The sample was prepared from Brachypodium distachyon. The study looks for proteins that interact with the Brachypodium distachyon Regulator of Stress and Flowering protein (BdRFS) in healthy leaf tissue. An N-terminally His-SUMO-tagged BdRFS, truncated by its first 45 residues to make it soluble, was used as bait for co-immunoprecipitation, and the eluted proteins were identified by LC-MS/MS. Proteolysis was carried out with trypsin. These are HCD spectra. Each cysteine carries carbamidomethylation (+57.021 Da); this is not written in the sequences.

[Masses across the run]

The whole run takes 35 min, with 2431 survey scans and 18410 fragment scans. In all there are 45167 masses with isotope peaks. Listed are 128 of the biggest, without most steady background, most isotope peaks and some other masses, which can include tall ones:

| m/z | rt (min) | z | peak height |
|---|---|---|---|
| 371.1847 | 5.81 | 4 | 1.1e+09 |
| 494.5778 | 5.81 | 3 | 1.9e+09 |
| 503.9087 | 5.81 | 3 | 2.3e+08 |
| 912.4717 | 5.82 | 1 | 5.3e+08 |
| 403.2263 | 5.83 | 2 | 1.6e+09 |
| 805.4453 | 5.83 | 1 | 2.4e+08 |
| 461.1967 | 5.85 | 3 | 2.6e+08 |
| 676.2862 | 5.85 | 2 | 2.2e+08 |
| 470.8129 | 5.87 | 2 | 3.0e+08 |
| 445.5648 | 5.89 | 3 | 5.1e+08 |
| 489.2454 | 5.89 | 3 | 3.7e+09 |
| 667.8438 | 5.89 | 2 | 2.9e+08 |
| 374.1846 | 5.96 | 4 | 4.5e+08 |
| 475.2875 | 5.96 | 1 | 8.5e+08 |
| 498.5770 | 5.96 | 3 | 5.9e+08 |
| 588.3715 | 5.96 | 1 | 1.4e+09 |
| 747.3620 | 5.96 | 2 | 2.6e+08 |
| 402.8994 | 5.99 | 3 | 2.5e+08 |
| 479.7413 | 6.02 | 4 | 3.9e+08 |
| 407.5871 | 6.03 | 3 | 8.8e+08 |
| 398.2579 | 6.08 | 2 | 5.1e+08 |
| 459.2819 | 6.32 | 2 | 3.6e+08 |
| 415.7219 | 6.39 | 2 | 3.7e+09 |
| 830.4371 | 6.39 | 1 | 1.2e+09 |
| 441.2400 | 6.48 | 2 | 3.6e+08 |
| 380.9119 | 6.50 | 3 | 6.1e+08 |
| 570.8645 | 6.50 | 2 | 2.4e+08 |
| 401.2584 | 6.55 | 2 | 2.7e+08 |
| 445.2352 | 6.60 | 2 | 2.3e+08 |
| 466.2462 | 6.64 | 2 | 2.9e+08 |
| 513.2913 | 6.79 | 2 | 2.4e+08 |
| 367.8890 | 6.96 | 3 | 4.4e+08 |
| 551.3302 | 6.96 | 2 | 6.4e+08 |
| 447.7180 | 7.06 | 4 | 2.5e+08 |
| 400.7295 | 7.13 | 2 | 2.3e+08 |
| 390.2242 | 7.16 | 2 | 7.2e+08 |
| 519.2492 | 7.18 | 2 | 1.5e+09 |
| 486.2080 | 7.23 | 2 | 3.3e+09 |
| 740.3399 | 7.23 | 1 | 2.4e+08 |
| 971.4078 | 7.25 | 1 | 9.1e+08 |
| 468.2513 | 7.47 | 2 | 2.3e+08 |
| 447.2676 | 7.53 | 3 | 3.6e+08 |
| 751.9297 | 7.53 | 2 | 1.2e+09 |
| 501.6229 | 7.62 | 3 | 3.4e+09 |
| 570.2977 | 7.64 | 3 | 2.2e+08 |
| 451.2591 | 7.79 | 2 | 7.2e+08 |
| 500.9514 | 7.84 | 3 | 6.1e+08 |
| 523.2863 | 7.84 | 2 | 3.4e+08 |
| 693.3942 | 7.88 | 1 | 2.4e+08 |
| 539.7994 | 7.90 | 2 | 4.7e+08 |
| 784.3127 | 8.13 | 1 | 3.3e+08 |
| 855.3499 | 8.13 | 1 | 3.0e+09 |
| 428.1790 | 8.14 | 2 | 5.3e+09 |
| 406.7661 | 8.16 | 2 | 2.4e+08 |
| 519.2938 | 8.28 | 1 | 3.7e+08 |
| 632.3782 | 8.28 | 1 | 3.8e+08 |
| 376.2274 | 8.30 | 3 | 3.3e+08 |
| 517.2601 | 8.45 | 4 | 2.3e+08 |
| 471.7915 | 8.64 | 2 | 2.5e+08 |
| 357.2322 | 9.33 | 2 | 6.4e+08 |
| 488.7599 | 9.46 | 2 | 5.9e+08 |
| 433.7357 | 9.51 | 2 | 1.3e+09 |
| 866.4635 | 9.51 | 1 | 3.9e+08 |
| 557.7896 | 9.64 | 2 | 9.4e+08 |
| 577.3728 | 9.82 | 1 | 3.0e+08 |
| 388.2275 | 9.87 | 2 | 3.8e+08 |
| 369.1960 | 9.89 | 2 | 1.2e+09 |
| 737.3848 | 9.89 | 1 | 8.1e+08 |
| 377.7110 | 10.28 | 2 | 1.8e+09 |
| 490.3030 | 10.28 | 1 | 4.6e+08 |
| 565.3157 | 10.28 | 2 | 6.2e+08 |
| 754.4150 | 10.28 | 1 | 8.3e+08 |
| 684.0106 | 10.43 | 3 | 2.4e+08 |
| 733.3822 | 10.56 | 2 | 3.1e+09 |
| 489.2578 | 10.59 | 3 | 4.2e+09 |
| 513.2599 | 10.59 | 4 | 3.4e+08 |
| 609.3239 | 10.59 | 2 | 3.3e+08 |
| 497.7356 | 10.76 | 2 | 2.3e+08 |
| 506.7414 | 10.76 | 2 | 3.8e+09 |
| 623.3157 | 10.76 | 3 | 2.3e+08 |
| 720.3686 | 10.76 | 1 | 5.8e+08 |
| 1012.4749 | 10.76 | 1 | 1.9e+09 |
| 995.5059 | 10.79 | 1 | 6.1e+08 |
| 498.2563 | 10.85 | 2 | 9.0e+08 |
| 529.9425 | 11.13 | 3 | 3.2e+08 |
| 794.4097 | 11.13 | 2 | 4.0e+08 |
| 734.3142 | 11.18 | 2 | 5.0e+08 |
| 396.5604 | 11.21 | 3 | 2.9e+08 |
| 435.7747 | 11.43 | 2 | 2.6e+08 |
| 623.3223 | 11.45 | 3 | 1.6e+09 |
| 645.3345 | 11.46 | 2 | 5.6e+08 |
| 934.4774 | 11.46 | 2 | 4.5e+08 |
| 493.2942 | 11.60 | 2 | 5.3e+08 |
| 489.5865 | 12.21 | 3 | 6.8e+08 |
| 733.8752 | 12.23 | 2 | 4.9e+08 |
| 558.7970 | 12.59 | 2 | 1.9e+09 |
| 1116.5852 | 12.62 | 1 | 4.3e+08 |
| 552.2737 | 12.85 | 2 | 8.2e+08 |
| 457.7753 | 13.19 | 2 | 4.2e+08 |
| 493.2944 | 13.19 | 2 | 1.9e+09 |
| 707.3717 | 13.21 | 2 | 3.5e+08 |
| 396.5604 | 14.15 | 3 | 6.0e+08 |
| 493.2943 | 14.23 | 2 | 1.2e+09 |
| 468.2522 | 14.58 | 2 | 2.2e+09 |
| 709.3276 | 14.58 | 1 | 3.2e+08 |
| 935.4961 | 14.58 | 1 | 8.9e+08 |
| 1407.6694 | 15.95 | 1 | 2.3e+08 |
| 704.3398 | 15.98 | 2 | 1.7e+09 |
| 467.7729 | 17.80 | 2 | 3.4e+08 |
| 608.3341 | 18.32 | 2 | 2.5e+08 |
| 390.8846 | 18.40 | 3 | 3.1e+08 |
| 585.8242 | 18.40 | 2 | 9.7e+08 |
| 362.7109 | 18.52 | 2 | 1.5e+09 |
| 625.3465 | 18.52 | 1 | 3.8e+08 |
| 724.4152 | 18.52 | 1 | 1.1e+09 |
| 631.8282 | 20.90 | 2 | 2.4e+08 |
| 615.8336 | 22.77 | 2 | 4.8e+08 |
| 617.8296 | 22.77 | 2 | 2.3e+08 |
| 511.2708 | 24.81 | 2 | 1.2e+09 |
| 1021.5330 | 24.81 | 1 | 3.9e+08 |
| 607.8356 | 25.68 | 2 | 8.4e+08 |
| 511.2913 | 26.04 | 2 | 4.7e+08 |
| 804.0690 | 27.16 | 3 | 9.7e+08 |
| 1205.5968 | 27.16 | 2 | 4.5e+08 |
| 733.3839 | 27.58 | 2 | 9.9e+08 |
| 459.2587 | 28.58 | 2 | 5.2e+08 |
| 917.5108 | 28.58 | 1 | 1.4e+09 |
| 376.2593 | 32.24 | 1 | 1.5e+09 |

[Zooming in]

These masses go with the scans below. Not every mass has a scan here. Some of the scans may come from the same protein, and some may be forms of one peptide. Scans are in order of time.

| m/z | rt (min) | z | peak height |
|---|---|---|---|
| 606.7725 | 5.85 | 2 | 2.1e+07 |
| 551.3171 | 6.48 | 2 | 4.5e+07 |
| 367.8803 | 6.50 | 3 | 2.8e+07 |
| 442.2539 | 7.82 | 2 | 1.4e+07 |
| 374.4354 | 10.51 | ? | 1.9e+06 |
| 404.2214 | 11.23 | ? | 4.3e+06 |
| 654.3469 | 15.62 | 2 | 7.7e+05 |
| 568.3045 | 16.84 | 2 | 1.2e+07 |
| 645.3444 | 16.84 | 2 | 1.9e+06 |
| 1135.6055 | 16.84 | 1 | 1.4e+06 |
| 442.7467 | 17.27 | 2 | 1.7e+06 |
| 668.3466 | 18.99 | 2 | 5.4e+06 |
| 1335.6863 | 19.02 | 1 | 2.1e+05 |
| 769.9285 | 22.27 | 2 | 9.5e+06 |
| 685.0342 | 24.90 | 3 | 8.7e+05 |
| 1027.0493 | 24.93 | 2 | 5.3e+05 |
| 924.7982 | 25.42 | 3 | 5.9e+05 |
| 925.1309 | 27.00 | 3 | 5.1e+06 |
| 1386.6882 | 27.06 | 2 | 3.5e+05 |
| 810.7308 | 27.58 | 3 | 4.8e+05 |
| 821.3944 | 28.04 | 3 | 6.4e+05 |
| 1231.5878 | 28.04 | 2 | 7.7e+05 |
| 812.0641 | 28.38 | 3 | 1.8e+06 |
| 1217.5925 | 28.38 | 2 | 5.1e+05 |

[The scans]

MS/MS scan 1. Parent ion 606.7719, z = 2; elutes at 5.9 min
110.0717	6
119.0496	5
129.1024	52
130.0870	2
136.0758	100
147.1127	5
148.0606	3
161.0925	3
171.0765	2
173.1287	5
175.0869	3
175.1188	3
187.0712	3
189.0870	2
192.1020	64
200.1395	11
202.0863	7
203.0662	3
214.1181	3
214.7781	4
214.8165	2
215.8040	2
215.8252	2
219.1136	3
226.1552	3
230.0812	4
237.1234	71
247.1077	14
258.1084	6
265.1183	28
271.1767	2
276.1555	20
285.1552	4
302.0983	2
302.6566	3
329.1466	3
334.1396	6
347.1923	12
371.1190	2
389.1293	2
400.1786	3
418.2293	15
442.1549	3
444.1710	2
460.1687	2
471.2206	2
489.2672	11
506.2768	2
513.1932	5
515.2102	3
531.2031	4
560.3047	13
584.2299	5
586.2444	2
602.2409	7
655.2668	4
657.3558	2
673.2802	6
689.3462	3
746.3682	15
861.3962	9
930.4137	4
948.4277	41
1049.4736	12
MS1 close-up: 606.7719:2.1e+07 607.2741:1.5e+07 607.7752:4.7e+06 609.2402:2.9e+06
Assigned peaks:
148.0606	y1
276.1555	y2
347.1923	y3
418.2293	y4
489.2672	y5
560.3047	y6
689.3462	y7
746.3682	y8
861.3962	y9
948.4277	y10
1049.4736	y11
265.1183	b2
930.4137	y10-H2O
247.1077	b2-H2O
334.1396	b3-H2O
237.1234	a2
161.0925	internal TS-CO
171.0765	internal TS-H2O
187.0712	internal GE
189.0870	internal TS
200.1395	internal AK
203.0662	internal SD
214.1181	internal AAA
258.1084	internal GEA
271.1767	internal AAK
285.1552	internal AAAA
302.0983	internal DGE
329.1466	internal GEAA
389.1293	internal SDGE
136.0758	imm. Y
Call: YTSDGEAAAAKE
Certainty: high, 99%

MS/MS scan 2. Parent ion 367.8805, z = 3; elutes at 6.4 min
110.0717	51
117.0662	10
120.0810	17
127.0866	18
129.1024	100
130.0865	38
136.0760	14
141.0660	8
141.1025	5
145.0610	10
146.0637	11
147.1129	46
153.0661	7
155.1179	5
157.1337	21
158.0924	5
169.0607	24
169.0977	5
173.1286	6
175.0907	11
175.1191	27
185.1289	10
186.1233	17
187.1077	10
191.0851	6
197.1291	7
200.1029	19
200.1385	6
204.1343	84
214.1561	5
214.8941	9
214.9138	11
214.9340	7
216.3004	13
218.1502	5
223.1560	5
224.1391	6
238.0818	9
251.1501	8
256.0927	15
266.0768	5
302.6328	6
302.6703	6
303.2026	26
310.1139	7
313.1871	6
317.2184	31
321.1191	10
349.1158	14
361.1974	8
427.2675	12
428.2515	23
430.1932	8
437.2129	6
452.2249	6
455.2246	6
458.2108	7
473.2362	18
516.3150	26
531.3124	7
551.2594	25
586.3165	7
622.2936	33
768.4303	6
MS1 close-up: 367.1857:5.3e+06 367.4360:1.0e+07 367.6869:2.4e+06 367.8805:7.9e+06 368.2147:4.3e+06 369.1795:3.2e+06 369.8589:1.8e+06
Assigned peaks:
147.1129	y1
204.1343	y2
317.2184	y3
516.3150	y5
200.1385	b2
473.2362	b5
586.3165	b6
129.1024	y1-H2O
130.0865	y1-NH3
186.1233	y2-H2O
187.1077	y2-NH3
427.2675	y4-H2O
428.2515	y4-NH3
127.0866	b3-H2O++
455.2246	b5-H2O
313.1871	internal LAQ
Call: AKAN[Deamidated]SLAQLGK
Certainty: fairly high, 95%

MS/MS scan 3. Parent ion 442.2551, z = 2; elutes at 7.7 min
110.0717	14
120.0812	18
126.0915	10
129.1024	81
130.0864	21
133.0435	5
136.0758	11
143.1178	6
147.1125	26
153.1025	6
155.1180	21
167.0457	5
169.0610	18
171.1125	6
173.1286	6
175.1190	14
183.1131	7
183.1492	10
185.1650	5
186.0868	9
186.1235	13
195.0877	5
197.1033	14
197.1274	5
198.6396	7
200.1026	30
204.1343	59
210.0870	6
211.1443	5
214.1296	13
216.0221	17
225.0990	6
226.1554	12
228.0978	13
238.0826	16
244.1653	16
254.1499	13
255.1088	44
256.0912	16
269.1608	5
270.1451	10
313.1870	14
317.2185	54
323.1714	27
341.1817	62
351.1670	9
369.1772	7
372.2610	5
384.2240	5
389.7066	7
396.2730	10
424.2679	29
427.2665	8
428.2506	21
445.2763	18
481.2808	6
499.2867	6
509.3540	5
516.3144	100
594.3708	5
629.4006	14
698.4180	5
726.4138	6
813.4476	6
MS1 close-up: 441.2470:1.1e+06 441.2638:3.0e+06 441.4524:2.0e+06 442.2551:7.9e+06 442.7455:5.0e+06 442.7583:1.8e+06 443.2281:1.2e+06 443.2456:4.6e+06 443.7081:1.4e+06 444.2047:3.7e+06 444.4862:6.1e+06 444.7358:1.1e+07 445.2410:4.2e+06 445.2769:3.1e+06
Compared with scan 2, the neutral mass is about 218.12 Da lighter. Shared peaks include scan 2's y1, y2, y3 and y5. Moved by the same mass: scan 2's b5 to 255.1088 (b3 here).
Assigned peaks:
147.1125	y1
204.1343	y2
317.2185	y3
445.2763	y4
516.3144	y5
629.4006	y6
698.4180	y7
186.0868	b2
255.1088	b3
129.1024	y1-H2O
130.0864	y1-NH3
186.1235	y2-H2O
427.2665	y4-H2O
428.2506	y4-NH3
499.2867	y5-NH3
169.0610	b2-NH3
238.0826	b3-NH3
351.1670	b4-NH3
254.1499	internal S[Dehydrated]LA
313.1870	internal LAQ
Call: ANS[Dehydrated]LAQLGK
Certainty: fairly high, 90%

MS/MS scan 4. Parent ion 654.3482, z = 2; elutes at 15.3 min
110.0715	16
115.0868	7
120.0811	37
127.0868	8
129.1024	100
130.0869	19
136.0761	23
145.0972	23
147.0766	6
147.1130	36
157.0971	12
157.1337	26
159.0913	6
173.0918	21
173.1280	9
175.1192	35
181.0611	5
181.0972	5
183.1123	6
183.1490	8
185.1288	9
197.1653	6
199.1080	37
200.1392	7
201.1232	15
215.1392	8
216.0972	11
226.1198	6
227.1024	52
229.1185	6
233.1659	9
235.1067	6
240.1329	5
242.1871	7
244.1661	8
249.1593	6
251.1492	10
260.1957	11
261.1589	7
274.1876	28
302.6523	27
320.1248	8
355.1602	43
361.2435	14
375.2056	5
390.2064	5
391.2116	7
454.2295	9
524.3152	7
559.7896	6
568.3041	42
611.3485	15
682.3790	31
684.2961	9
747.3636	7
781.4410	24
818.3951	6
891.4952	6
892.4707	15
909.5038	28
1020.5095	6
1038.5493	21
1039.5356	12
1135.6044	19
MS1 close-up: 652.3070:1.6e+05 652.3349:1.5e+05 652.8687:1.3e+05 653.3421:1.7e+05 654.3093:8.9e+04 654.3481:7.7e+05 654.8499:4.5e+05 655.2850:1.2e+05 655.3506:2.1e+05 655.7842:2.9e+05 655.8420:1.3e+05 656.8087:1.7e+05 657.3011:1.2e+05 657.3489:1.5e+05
Assigned peaks:
147.1130	y1
260.1957	y2
361.2435	y3
524.3152	y4
611.3485	y5
682.3790	y6
781.4410	y7
909.5038	y8
1038.5493	y9
1135.6044	y10
568.3041	y10++
173.0918	b2
129.1024	y1-H2O
130.0869	y1-NH3
242.1871	y2-H2O
891.4952	y8-H2O
892.4707	y8-NH3
559.7896	y10-NH3++
145.0972	a2
355.1602	internal PEQ
454.2295	internal PEQV
136.0761	imm. Y
Call: ATPEQVASYTLK
Certainty: high, 99%

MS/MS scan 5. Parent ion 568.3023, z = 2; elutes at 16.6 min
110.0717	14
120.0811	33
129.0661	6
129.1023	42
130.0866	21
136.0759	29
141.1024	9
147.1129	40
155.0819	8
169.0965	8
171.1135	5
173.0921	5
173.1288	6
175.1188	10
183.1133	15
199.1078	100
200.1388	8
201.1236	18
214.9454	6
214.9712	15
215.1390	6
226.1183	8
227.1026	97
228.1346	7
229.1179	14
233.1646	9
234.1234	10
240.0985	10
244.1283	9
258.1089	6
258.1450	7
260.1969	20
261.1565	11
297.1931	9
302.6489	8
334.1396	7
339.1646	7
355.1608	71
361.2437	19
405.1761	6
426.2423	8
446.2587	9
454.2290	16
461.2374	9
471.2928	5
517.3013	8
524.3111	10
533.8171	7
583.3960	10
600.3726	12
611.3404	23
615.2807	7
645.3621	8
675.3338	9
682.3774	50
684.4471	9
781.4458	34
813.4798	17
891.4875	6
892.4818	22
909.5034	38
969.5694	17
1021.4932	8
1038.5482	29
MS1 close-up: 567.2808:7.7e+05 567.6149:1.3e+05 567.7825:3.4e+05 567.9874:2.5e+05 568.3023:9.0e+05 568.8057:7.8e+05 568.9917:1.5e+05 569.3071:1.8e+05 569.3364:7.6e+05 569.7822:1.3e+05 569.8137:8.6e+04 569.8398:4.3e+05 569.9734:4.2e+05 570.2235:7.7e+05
Relative to scan 4, this peptide measures about 172.09 Da lighter. Recurring here: scan 4's y2, y3, y4, y5, y6, y7, y8 and y9.
Assigned peaks:
147.1129	y1
260.1969	y2
361.2437	y3
524.3111	y4
611.3404	y5
682.3774	y6
781.4458	y7
909.5034	y8
1038.5482	y9
227.1026	b2
355.1608	b3
454.2290	b4
129.1023	y1-H2O
130.0866	y1-NH3
891.4875	y8-H2O
892.4818	y8-NH3
199.1078	a2
171.1135	internal VA
200.1388	internal QV-CO
215.1390	internal TL
228.1346	internal QV
240.0985	internal EQ-H2O
258.1089	internal EQ
258.1450	internal VAS
136.0759	imm. Y
Call: PEQVASYTLK
Certainty: high, 99%

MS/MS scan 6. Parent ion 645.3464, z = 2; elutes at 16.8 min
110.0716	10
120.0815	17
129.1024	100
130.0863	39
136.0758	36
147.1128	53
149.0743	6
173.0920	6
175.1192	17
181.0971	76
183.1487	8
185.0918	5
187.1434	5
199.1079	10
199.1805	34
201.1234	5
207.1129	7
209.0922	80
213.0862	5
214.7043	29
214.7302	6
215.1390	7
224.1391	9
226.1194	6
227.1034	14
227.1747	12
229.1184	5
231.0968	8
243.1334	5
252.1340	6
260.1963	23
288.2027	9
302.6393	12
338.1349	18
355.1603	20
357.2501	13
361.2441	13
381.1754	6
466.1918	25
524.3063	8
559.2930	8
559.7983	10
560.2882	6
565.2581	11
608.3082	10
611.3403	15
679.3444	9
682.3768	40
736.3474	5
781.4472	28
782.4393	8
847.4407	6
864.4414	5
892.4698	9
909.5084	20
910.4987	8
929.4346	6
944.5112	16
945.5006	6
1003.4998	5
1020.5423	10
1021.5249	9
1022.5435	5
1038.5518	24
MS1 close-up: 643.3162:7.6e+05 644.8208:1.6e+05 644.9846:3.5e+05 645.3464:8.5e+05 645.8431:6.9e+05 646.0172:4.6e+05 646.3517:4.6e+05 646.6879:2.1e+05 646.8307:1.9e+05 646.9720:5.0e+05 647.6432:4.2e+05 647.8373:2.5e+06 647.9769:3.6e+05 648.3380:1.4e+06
Against scan 4, the neutral mass is about 18.00 Da lighter. The peaks in common include scan 4's y1, y2, y3, y4, y5, y6, y7 and y8. Moved by the same mass, divided by the ion's charge: scan 4's y9 to 1020.5423, y10++ to 559.2930.
Assigned peaks:
147.1128	y1
260.1963	y2
361.2441	y3
524.3063	y4
611.3403	y5
682.3768	y6
781.4472	y7
909.5084	y8
1020.5423	y9
559.2930	y10++
173.0920	b2
381.1754	b4
608.3082	b6
679.3444	b7
929.4346	b9
129.1024	y1-H2O
130.0863	y1-NH3
892.4698	y8-NH3
1003.4998	y9-NH3
252.1340	b3-H2O
136.0758	imm. Y
559.7983	y10++ isotope
Call: ATPE[Dehydrated]QVASYTLK
Certainty: medium, 65%
Other candidates: AT[Dehydrated]PEQVASYTLK [very low, 10%]

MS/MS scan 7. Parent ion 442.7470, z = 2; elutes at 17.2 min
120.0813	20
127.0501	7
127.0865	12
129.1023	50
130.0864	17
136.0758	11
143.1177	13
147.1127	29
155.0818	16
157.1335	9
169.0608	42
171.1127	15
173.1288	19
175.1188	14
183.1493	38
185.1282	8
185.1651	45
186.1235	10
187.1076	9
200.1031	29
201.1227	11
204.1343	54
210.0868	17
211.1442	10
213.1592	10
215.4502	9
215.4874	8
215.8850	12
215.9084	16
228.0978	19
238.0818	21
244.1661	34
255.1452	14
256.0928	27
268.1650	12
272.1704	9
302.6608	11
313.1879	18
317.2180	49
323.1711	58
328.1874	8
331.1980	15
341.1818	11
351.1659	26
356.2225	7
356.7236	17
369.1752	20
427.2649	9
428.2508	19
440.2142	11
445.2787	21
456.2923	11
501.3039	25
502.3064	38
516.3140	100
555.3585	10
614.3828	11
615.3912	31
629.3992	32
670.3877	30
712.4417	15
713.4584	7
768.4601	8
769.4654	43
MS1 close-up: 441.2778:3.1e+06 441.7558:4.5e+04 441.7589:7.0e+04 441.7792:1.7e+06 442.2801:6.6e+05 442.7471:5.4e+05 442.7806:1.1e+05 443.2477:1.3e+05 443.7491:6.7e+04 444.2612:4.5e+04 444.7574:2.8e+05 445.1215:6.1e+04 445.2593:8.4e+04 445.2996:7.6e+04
Relative to scan 3, this peptide measures about 0.98 Da heavier. Shared peaks include that scan's y1, y2, y3, y4, y5 and y6. Shifted by that mass: that scan's b3 to 256.0928.
Assigned peaks:
147.1127	y1
204.1343	y2
317.2180	y3
445.2787	y4
516.3140	y5
629.3992	y6
169.0608	b2
256.0928	b3
369.1752	b4
440.2142	b5
129.1023	y1-H2O
130.0864	y1-NH3
186.1235	y2-H2O
187.1076	y2-NH3
427.2649	y4-H2O
428.2508	y4-NH3
238.0818	b3-H2O
351.1659	b4-H2O
228.0978	a3
341.1818	a4
313.1879	internal LAQ
Call: AN[Ammonia-loss]SLAQLGK
Certainty: medium, 75%

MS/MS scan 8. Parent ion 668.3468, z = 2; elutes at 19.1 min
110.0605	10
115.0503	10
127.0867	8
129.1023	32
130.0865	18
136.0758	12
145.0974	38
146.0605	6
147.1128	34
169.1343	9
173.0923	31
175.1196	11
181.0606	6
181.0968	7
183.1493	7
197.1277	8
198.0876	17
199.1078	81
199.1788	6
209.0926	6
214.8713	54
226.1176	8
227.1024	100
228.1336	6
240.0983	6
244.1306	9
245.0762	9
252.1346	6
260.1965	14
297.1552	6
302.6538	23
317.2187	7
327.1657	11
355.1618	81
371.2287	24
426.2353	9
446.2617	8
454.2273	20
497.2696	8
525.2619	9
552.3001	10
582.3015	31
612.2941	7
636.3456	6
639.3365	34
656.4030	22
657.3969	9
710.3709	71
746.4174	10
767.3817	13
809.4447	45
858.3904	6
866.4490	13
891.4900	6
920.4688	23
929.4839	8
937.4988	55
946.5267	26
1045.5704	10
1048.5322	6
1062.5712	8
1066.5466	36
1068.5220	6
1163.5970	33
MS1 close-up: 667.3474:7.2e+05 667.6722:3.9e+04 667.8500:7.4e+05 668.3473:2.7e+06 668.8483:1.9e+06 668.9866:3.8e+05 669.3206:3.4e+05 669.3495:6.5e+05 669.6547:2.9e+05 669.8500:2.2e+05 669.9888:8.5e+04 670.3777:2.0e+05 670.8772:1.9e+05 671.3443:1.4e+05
Compared with scan 4, this peptide measures about 28.00 Da heavier. Recurring here: that scan's b2, y1 and y2. Shifted by that mass: scan 4's y4 to 552.3001, y5 to 639.3365, y6 to 710.3709, y7 to 809.4447, y8 to 937.4988.
Assigned peaks:
147.1128	y1
260.1965	y2
552.3001	y4
639.3365	y5
710.3709	y6
809.4447	y7
937.4988	y8
1066.5466	y9
1163.5970	y10
582.3015	y10++
173.0923	b2
129.1023	y1-H2O
130.0865	y1-NH3
371.2287	y3-H2O
920.4688	y8-NH3
1048.5322	y9-H2O
525.2619	y9-NH3++
252.1346	b3-H2O
145.0974	a2
181.0968	internal TP-H2O
199.1078	internal TP
209.0926	internal PE-H2O
227.1024	internal PE
228.1336	internal QV
355.1618	internal PEQ
454.2273	internal PEQV
136.0758	imm. Y
Call: ATPEQVASYT[Formyl]LK
Certainty: fairly high, 85%

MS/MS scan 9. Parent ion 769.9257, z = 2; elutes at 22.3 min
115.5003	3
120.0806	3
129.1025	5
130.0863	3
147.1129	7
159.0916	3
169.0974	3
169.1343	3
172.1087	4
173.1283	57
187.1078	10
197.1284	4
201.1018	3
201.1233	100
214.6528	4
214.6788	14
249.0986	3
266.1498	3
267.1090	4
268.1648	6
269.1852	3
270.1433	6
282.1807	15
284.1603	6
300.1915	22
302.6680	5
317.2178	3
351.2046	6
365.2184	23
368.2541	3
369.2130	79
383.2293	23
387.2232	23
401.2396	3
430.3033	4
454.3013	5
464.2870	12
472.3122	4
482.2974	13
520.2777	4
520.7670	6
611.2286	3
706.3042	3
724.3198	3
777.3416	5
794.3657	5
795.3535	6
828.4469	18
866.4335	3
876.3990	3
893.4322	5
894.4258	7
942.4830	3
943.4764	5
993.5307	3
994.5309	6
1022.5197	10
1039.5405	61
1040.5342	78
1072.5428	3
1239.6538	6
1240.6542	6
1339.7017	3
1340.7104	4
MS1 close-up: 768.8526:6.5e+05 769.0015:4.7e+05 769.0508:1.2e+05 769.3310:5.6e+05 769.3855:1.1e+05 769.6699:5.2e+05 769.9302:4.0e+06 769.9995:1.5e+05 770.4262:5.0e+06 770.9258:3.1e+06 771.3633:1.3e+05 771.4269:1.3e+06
Assigned peaks:
147.1129	y1
317.2178	y3
430.3033	y4
828.4469	y8
942.4830	y9
1039.5405	y10
520.2777	y10++
1239.6538	y12
201.1233	b2
300.1915	b3
387.2232	b4
129.1025	y1-H2O
130.0863	y1-NH3
1022.5197	y10-NH3
282.1807	b3-H2O
369.2130	b4-H2O
482.2974	b5-H2O
173.1283	a2
169.0974	internal VS-H2O
187.1078	internal VS
1240.6542	y12 isotope
Call: TVVSIPNGPS[Formyl]ELAVK
Certainty: fairly high, 85%

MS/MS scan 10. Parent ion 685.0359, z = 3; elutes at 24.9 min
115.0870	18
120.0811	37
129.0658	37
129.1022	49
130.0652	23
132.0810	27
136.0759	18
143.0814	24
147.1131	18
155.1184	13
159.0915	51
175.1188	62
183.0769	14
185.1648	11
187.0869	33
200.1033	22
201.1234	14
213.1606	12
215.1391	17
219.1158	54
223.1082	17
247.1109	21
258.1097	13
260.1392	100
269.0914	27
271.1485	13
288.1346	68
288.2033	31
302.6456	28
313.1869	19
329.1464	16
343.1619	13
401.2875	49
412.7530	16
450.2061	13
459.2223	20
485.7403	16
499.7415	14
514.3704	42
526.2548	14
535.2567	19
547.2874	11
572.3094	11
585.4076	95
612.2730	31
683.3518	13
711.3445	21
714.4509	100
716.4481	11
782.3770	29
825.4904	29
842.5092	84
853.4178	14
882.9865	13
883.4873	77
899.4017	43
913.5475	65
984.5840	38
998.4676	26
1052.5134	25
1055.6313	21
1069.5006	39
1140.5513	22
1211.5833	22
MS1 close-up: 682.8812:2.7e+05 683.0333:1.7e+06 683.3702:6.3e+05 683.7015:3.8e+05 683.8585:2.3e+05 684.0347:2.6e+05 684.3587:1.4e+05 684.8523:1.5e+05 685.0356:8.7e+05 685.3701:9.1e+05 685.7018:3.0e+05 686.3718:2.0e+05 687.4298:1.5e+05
Assigned peaks:
175.1188	y1
288.2033	y2
401.2875	y3
514.3704	y4
585.4076	y5
714.4509	y6
842.5092	y7
913.5475	y8
984.5840	y9
1055.6313	y10
883.4873	y17++
288.1346	b2
899.4017	b8
450.2061	b8++
998.4676	b9
499.7415	b9++
1069.5006	b10
535.2567	b10++
1140.5513	b11
1211.5833	b12
825.4904	y7-NH3
412.7530	y7-H2O++
526.2548	b10-H2O++
260.1392	a2
115.0870	internal AA-CO
143.0814	internal AA
200.1033	internal AQ
258.1097	internal QE
313.1869	internal VAAA
329.1464	internal AQE
159.0915	imm. W
Call: TWGGRPEN[Deamidated]VAAAQEALLLR
Certainty: fairly high, 95%

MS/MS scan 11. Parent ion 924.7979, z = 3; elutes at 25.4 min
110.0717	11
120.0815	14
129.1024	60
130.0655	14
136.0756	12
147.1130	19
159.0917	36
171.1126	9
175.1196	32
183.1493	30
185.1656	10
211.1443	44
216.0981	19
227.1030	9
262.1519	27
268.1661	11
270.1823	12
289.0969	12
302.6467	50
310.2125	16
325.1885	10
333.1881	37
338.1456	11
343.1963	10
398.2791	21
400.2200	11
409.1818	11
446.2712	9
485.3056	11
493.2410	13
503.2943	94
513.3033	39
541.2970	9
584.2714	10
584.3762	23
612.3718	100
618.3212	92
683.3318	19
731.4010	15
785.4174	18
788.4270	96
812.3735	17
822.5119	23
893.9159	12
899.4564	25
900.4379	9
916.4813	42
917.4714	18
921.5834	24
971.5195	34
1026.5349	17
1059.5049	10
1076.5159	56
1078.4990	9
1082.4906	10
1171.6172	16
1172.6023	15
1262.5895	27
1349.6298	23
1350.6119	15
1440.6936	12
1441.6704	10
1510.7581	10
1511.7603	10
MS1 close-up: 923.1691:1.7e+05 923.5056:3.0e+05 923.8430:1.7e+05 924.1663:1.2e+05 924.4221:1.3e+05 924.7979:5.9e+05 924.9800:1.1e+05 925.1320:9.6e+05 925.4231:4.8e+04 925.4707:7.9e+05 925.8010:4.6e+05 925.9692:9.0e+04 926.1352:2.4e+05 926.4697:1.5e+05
Assigned peaks:
175.1196	y1
262.1519	y2
333.1881	y3
446.2712	y4
503.2943	y5
618.3212	y6
731.4010	y7
788.4270	y8
916.4813	y9
1076.5159	y10
1262.5895	y11
1349.6298	y12
343.1963	b3
400.2200	b4
513.3033	b5
612.3718	b6
822.5119	b8
921.5834	b9
1510.7581	b15
899.4564	y9-NH3
1059.5049	y10-NH3
325.1885	b3-H2O
485.3056	a5
584.3762	a6
171.1126	internal GL
183.1493	internal PL-CO
211.1443	internal PL
270.1823	internal GLV
289.0969	internal CQ
310.2125	internal LVP
398.2791	internal KGLV
159.0917	imm. W
1511.7603	b15 isotope
Call: VDKGLVPLVGSNDESWCQGLDGLASR
Certainty: high, 99%

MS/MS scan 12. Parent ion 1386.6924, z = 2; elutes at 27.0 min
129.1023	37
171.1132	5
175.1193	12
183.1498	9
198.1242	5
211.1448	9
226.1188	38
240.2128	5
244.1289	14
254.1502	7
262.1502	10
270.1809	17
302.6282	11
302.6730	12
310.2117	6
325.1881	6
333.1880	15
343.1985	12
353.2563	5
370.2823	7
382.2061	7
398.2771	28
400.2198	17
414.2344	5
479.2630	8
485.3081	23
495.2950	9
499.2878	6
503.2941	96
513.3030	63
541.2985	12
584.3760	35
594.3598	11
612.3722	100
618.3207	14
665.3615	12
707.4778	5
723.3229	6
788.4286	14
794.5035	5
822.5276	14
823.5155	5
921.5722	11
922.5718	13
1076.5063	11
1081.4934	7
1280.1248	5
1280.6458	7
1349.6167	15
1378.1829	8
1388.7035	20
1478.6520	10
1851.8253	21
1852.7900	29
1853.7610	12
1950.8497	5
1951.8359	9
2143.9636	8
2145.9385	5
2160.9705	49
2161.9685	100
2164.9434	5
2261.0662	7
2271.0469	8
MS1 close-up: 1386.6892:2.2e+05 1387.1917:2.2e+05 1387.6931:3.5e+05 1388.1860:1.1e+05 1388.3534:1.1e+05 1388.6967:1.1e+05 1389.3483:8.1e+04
The same neutral mass as scan 11, in a different charge state, but 2 min later. Recurring here: scan 11's y1, y2, y3, y5, y6, y8, y10 and y12.
Assigned peaks:
175.1193	y1
262.1502	y2
333.1880	y3
503.2941	y5
618.3207	y6
788.4286	y8
1076.5063	y10
1349.6167	y12
1478.6520	y13
1851.8253	y17
1950.8497	y18
2160.9705	y20
343.1985	b3
400.2198	b4
513.3030	b5
612.3722	b6
921.5722	b9
2143.9636	y20-NH3
325.1881	b3-H2O
382.2061	b4-H2O
495.2950	b5-H2O
594.3598	b6-H2O
485.3081	a5
584.3760	a6
1378.1829	prec-NH3++
171.1132	internal GL
183.1498	internal PL-CO
211.1448	internal PL
244.1289	internal DK
270.1809	internal GLV
310.2117	internal LVP
398.2771	internal KGLV
414.2344	internal DKGL
2161.9685	y20 isotope
Call: VDKGLVPLVGSNDESWCQGLDGLASR
Certainty: high, 99%

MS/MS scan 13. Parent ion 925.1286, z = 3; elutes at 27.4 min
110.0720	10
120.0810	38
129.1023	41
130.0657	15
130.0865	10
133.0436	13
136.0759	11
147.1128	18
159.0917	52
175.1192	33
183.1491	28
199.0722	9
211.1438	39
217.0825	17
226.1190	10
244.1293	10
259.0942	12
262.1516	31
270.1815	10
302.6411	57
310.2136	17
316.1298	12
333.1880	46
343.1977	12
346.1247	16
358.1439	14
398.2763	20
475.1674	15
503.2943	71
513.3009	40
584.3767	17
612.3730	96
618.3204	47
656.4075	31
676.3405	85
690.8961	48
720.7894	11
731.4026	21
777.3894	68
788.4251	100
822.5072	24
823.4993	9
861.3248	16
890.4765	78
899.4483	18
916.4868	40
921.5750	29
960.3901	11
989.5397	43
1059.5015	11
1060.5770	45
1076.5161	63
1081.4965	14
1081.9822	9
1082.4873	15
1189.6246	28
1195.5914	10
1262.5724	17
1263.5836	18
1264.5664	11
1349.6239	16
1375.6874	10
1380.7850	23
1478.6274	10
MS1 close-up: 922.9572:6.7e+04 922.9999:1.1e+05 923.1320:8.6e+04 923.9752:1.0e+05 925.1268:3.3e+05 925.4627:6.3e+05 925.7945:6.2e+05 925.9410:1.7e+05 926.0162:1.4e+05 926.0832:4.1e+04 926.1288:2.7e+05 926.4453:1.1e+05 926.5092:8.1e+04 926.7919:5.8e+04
Assigned peaks:
175.1192	y1
262.1516	y2
333.1880	y3
503.2943	y5
618.3204	y6
731.4026	y7
788.4251	y8
916.4868	y9
1076.5161	y10
1349.6239	y12
343.1977	b3
513.3009	b5
612.3730	b6
822.5072	b8
921.5750	b9
899.4483	y9-NH3
584.3767	a6
183.1491	internal PL-CO
199.0722	internal ES-H2O
211.1438	internal PL
217.0825	internal ES
244.1293	internal DK
270.1815	internal GLV
310.2136	internal LVP
398.2763	internal KGLV
133.0436	imm. C(cam)
159.0917	imm. W
Call: VDKGLVPLVGSNDESWCQGLDGLASR selected as M+1
Certainty: medium, 65%
Other candidates: VDKGLVPLVGSN[Deamidated]DESWCQGLDGLASR [very low, 20%]

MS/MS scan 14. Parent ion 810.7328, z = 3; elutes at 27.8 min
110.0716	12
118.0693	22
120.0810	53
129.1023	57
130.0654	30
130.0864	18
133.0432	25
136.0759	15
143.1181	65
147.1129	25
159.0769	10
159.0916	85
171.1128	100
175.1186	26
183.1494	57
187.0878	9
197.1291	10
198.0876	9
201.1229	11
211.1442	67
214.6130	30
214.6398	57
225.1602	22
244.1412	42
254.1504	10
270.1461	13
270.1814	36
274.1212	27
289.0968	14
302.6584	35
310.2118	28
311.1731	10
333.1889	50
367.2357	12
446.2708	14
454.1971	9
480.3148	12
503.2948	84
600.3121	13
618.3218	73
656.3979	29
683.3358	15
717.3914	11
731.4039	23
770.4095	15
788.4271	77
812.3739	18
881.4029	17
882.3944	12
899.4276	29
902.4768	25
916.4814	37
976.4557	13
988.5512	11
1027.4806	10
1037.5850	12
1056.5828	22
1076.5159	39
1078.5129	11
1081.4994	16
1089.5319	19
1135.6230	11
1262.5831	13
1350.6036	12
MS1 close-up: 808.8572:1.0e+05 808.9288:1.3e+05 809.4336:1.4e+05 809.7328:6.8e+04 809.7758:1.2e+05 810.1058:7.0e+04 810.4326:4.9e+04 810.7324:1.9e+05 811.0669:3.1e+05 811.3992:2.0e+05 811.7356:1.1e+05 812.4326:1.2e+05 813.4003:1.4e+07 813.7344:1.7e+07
Relative to scan 12, this peptide measures about 342.19 Da lighter. Recurring here: scan 12's y1, y3, y5, y6, y8 and y10. Moved by the same mass: that scan's b5 to 171.1128 (b2 here), b6 to 270.1814 (b3 here).
Assigned peaks:
175.1186	y1
333.1889	y3
446.2708	y4
503.2948	y5
618.3218	y6
731.4039	y7
788.4271	y8
916.4814	y9
1076.5159	y10
1262.5831	y11
171.1128	b2
270.1814	b3
367.2357	b4
480.3148	b5
244.1412	y2-H2O
600.3121	y6-H2O
770.4095	y8-H2O
143.1181	a2
159.0769	internal AS
183.1494	internal PL-CO
197.1291	internal VP
211.1442	internal PL
274.1212	internal SW
289.0968	internal CQ
310.2118	internal LVP
133.0432	imm. C(cam)
159.0916	imm. W
Call: GLVPLVGSNDESWCQGLDGLASR
Certainty: high, 99%

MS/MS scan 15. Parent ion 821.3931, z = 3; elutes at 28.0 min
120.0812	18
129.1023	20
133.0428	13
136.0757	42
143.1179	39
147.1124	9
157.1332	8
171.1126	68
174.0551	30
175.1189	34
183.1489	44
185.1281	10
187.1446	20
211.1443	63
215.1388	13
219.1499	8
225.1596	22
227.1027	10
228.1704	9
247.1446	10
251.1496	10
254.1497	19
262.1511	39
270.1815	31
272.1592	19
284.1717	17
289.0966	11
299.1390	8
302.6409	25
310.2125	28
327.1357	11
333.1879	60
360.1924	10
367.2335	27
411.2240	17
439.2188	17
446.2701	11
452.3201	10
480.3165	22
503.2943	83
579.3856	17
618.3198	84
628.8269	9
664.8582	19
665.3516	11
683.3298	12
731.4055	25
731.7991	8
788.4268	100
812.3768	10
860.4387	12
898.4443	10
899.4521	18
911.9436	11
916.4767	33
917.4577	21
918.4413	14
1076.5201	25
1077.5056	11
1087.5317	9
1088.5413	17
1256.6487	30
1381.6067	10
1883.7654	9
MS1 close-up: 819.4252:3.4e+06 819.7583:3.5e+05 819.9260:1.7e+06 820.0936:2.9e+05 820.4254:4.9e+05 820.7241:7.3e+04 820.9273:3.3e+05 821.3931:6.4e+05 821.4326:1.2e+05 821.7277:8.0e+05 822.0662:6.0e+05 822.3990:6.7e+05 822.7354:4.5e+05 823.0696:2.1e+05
Against scan 14, the neutral mass is about 31.98 Da heavier. Shared peaks include scan 14's y3, y4, y5, y6, y7, y8, y9 and y10.
Assigned peaks:
175.1189	y1
262.1511	y2
333.1879	y3
446.2701	y4
503.2943	y5
618.3198	y6
731.4055	y7
788.4268	y8
916.4767	y9
1076.5201	y10
1381.6067	y12
1883.7654	y17
171.1126	b2
270.1815	b3
367.2335	b4
480.3165	b5
579.3856	b6
899.4521	y9-NH3
143.1179	a2
452.3201	a5
157.1332	internal LA-CO
183.1489	internal PL-CO
185.1281	internal LA
211.1443	internal PL
254.1497	internal LAS-H2O
272.1592	internal LAS
289.0966	internal CQ
310.2125	internal LVP
133.0428	imm. C(cam)
Call: GLVPLVGSNDESW[Dioxidation]CQGLDGLASR
Certainty: fairly high, 85%

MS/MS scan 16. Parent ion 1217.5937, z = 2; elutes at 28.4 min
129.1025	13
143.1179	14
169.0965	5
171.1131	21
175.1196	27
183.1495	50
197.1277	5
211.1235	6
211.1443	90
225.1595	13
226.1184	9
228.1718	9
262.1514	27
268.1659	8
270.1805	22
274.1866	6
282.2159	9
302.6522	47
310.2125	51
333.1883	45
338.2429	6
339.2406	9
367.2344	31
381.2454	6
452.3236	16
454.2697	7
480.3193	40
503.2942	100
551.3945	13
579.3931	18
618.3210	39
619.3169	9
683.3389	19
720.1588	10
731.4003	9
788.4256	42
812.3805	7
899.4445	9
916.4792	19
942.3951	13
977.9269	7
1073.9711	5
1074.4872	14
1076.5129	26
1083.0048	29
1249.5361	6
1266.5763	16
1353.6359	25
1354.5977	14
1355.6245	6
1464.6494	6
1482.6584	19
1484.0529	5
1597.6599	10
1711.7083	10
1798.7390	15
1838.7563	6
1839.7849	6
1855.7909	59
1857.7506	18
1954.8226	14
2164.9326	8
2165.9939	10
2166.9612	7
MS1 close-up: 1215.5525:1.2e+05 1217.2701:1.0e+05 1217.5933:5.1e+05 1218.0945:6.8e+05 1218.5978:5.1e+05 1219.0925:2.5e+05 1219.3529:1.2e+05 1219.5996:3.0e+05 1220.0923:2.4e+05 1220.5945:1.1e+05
Compared with scan 14, the neutral mass is about 4.00 Da heavier. Shared peaks include scan 14's y1, y3, y5, y6, y7, y8, y9 and y10. Shifted by that mass: that scan's y11 to 1266.5763.
Assigned peaks:
175.1196	y1
262.1514	y2
333.1883	y3
503.2942	y5
618.3210	y6
731.4003	y7
788.4256	y8
916.4792	y9
1076.5129	y10
1266.5763	y11
1353.6359	y12
1482.6584	y13
1597.6599	y14
1711.7083	y15
1798.7390	y16
1855.7909	y17
1954.8226	y18
977.9269	y18++
1083.0048	y20++
171.1131	b2
270.1805	b3
367.2344	b4
480.3193	b5
579.3931	b6
899.4445	y9-NH3
1464.6494	y13-H2O
1838.7563	y17-NH3
1074.4872	y20-NH3++
143.1179	a2
339.2406	a4
452.3236	a5
551.3945	a6
183.1495	internal PL-CO
197.1277	internal VP
211.1443	internal PL
310.2125	internal LVP
454.2697	internal PLVGS
Call: GLVPLVGSNDESW[Trp->Kynurenin]CQGLDGLASR
Certainty: fairly high, 90%

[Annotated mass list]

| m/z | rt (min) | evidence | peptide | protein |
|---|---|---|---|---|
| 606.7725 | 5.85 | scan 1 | YTSDGEAAAAKE | Fructose-bisphosphate aldolase (I1IN47) |
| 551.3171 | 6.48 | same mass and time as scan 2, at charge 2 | AKAN[Deamidated]SLAQLGK | Fructose-bisphosphate aldolase (I1IN47) |
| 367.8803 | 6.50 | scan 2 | AKAN[Deamidated]SLAQLGK | Fructose-bisphosphate aldolase (I1IN47) |
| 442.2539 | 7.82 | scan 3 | ANS[Dehydrated]LAQLGK | Fructose-bisphosphate aldolase (I1IN47) |
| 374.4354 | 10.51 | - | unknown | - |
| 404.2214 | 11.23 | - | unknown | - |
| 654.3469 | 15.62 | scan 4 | ATPEQVASYTLK | Fructose-bisphosphate aldolase (I1IN47) |
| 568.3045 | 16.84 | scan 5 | PEQVASYTLK | Fructose-bisphosphate aldolase (I1IN47) |
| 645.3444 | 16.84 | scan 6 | ATPE[Dehydrated]QVASYTLK (uncertain) | Fructose-bisphosphate aldolase (I1IN47), if the peptide is right |
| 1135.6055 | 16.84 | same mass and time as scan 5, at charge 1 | PEQVASYTLK | Fructose-bisphosphate aldolase (I1IN47) |
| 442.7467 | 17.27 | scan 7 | AN[Ammonia-loss]SLAQLGK (uncertain) | Fructose-bisphosphate aldolase (I1IN47), if the peptide is right |
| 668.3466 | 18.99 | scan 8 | ATPEQVASYT[Formyl]LK | Fructose-bisphosphate aldolase (I1IN47) |
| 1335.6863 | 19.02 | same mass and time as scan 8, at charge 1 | ATPEQVASYT[Formyl]LK | Fructose-bisphosphate aldolase (I1IN47) |
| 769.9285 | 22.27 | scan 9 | TVVSIPNGPS[Formyl]ELAVK | Fructose-bisphosphate aldolase (I1IN47) |
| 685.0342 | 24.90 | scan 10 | TWGGRPEN[Deamidated]VAAAQEALLLR | Fructose-bisphosphate aldolase (I1IN47) |
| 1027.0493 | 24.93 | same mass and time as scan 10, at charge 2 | TWGGRPEN[Deamidated]VAAAQEALLLR | Fructose-bisphosphate aldolase (I1IN47) |
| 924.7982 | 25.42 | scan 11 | VDKGLVPLVGSNDESWCQGLDGLASR | Fructose-bisphosphate aldolase (I1IN47) |
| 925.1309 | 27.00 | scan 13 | VDKGLVPLVGSNDESWCQGLDGLASR selected as M+1 (uncertain) | Fructose-bisphosphate aldolase (I1IN47) |
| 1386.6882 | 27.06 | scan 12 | VDKGLVPLVGSNDESWCQGLDGLASR | Fructose-bisphosphate aldolase (I1IN47) |
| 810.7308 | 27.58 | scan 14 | GLVPLVGSNDESWCQGLDGLASR | Fructose-bisphosphate aldolase (I1IN47) |
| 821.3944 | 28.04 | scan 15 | GLVPLVGSNDESW[Dioxidation]CQGLDGLASR | Fructose-bisphosphate aldolase (I1IN47) |
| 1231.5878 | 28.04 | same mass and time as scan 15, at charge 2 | GLVPLVGSNDESW[Dioxidation]CQGLDGLASR | Fructose-bisphosphate aldolase (I1IN47) |
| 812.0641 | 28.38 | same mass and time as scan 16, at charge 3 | GLVPLVGSNDESW[Trp->Kynurenin]CQGLDGLASR | Fructose-bisphosphate aldolase (I1IN47) |
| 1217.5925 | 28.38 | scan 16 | GLVPLVGSNDESW[Trp->Kynurenin]CQGLDGLASR | Fructose-bisphosphate aldolase (I1IN47) |

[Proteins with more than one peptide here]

- Scans 1, 2, 3, 4, 5, 8, 9, 10, 11, 12, 13, 14, 15 and 16: 9 peptides of Fructose-bisphosphate aldolase (LOC100836194, I1IN47). These scans cover residues 137-162, 178-192, 271-282 and 338-379 of its 388 residues. Scans 6 and 7 may belong here too.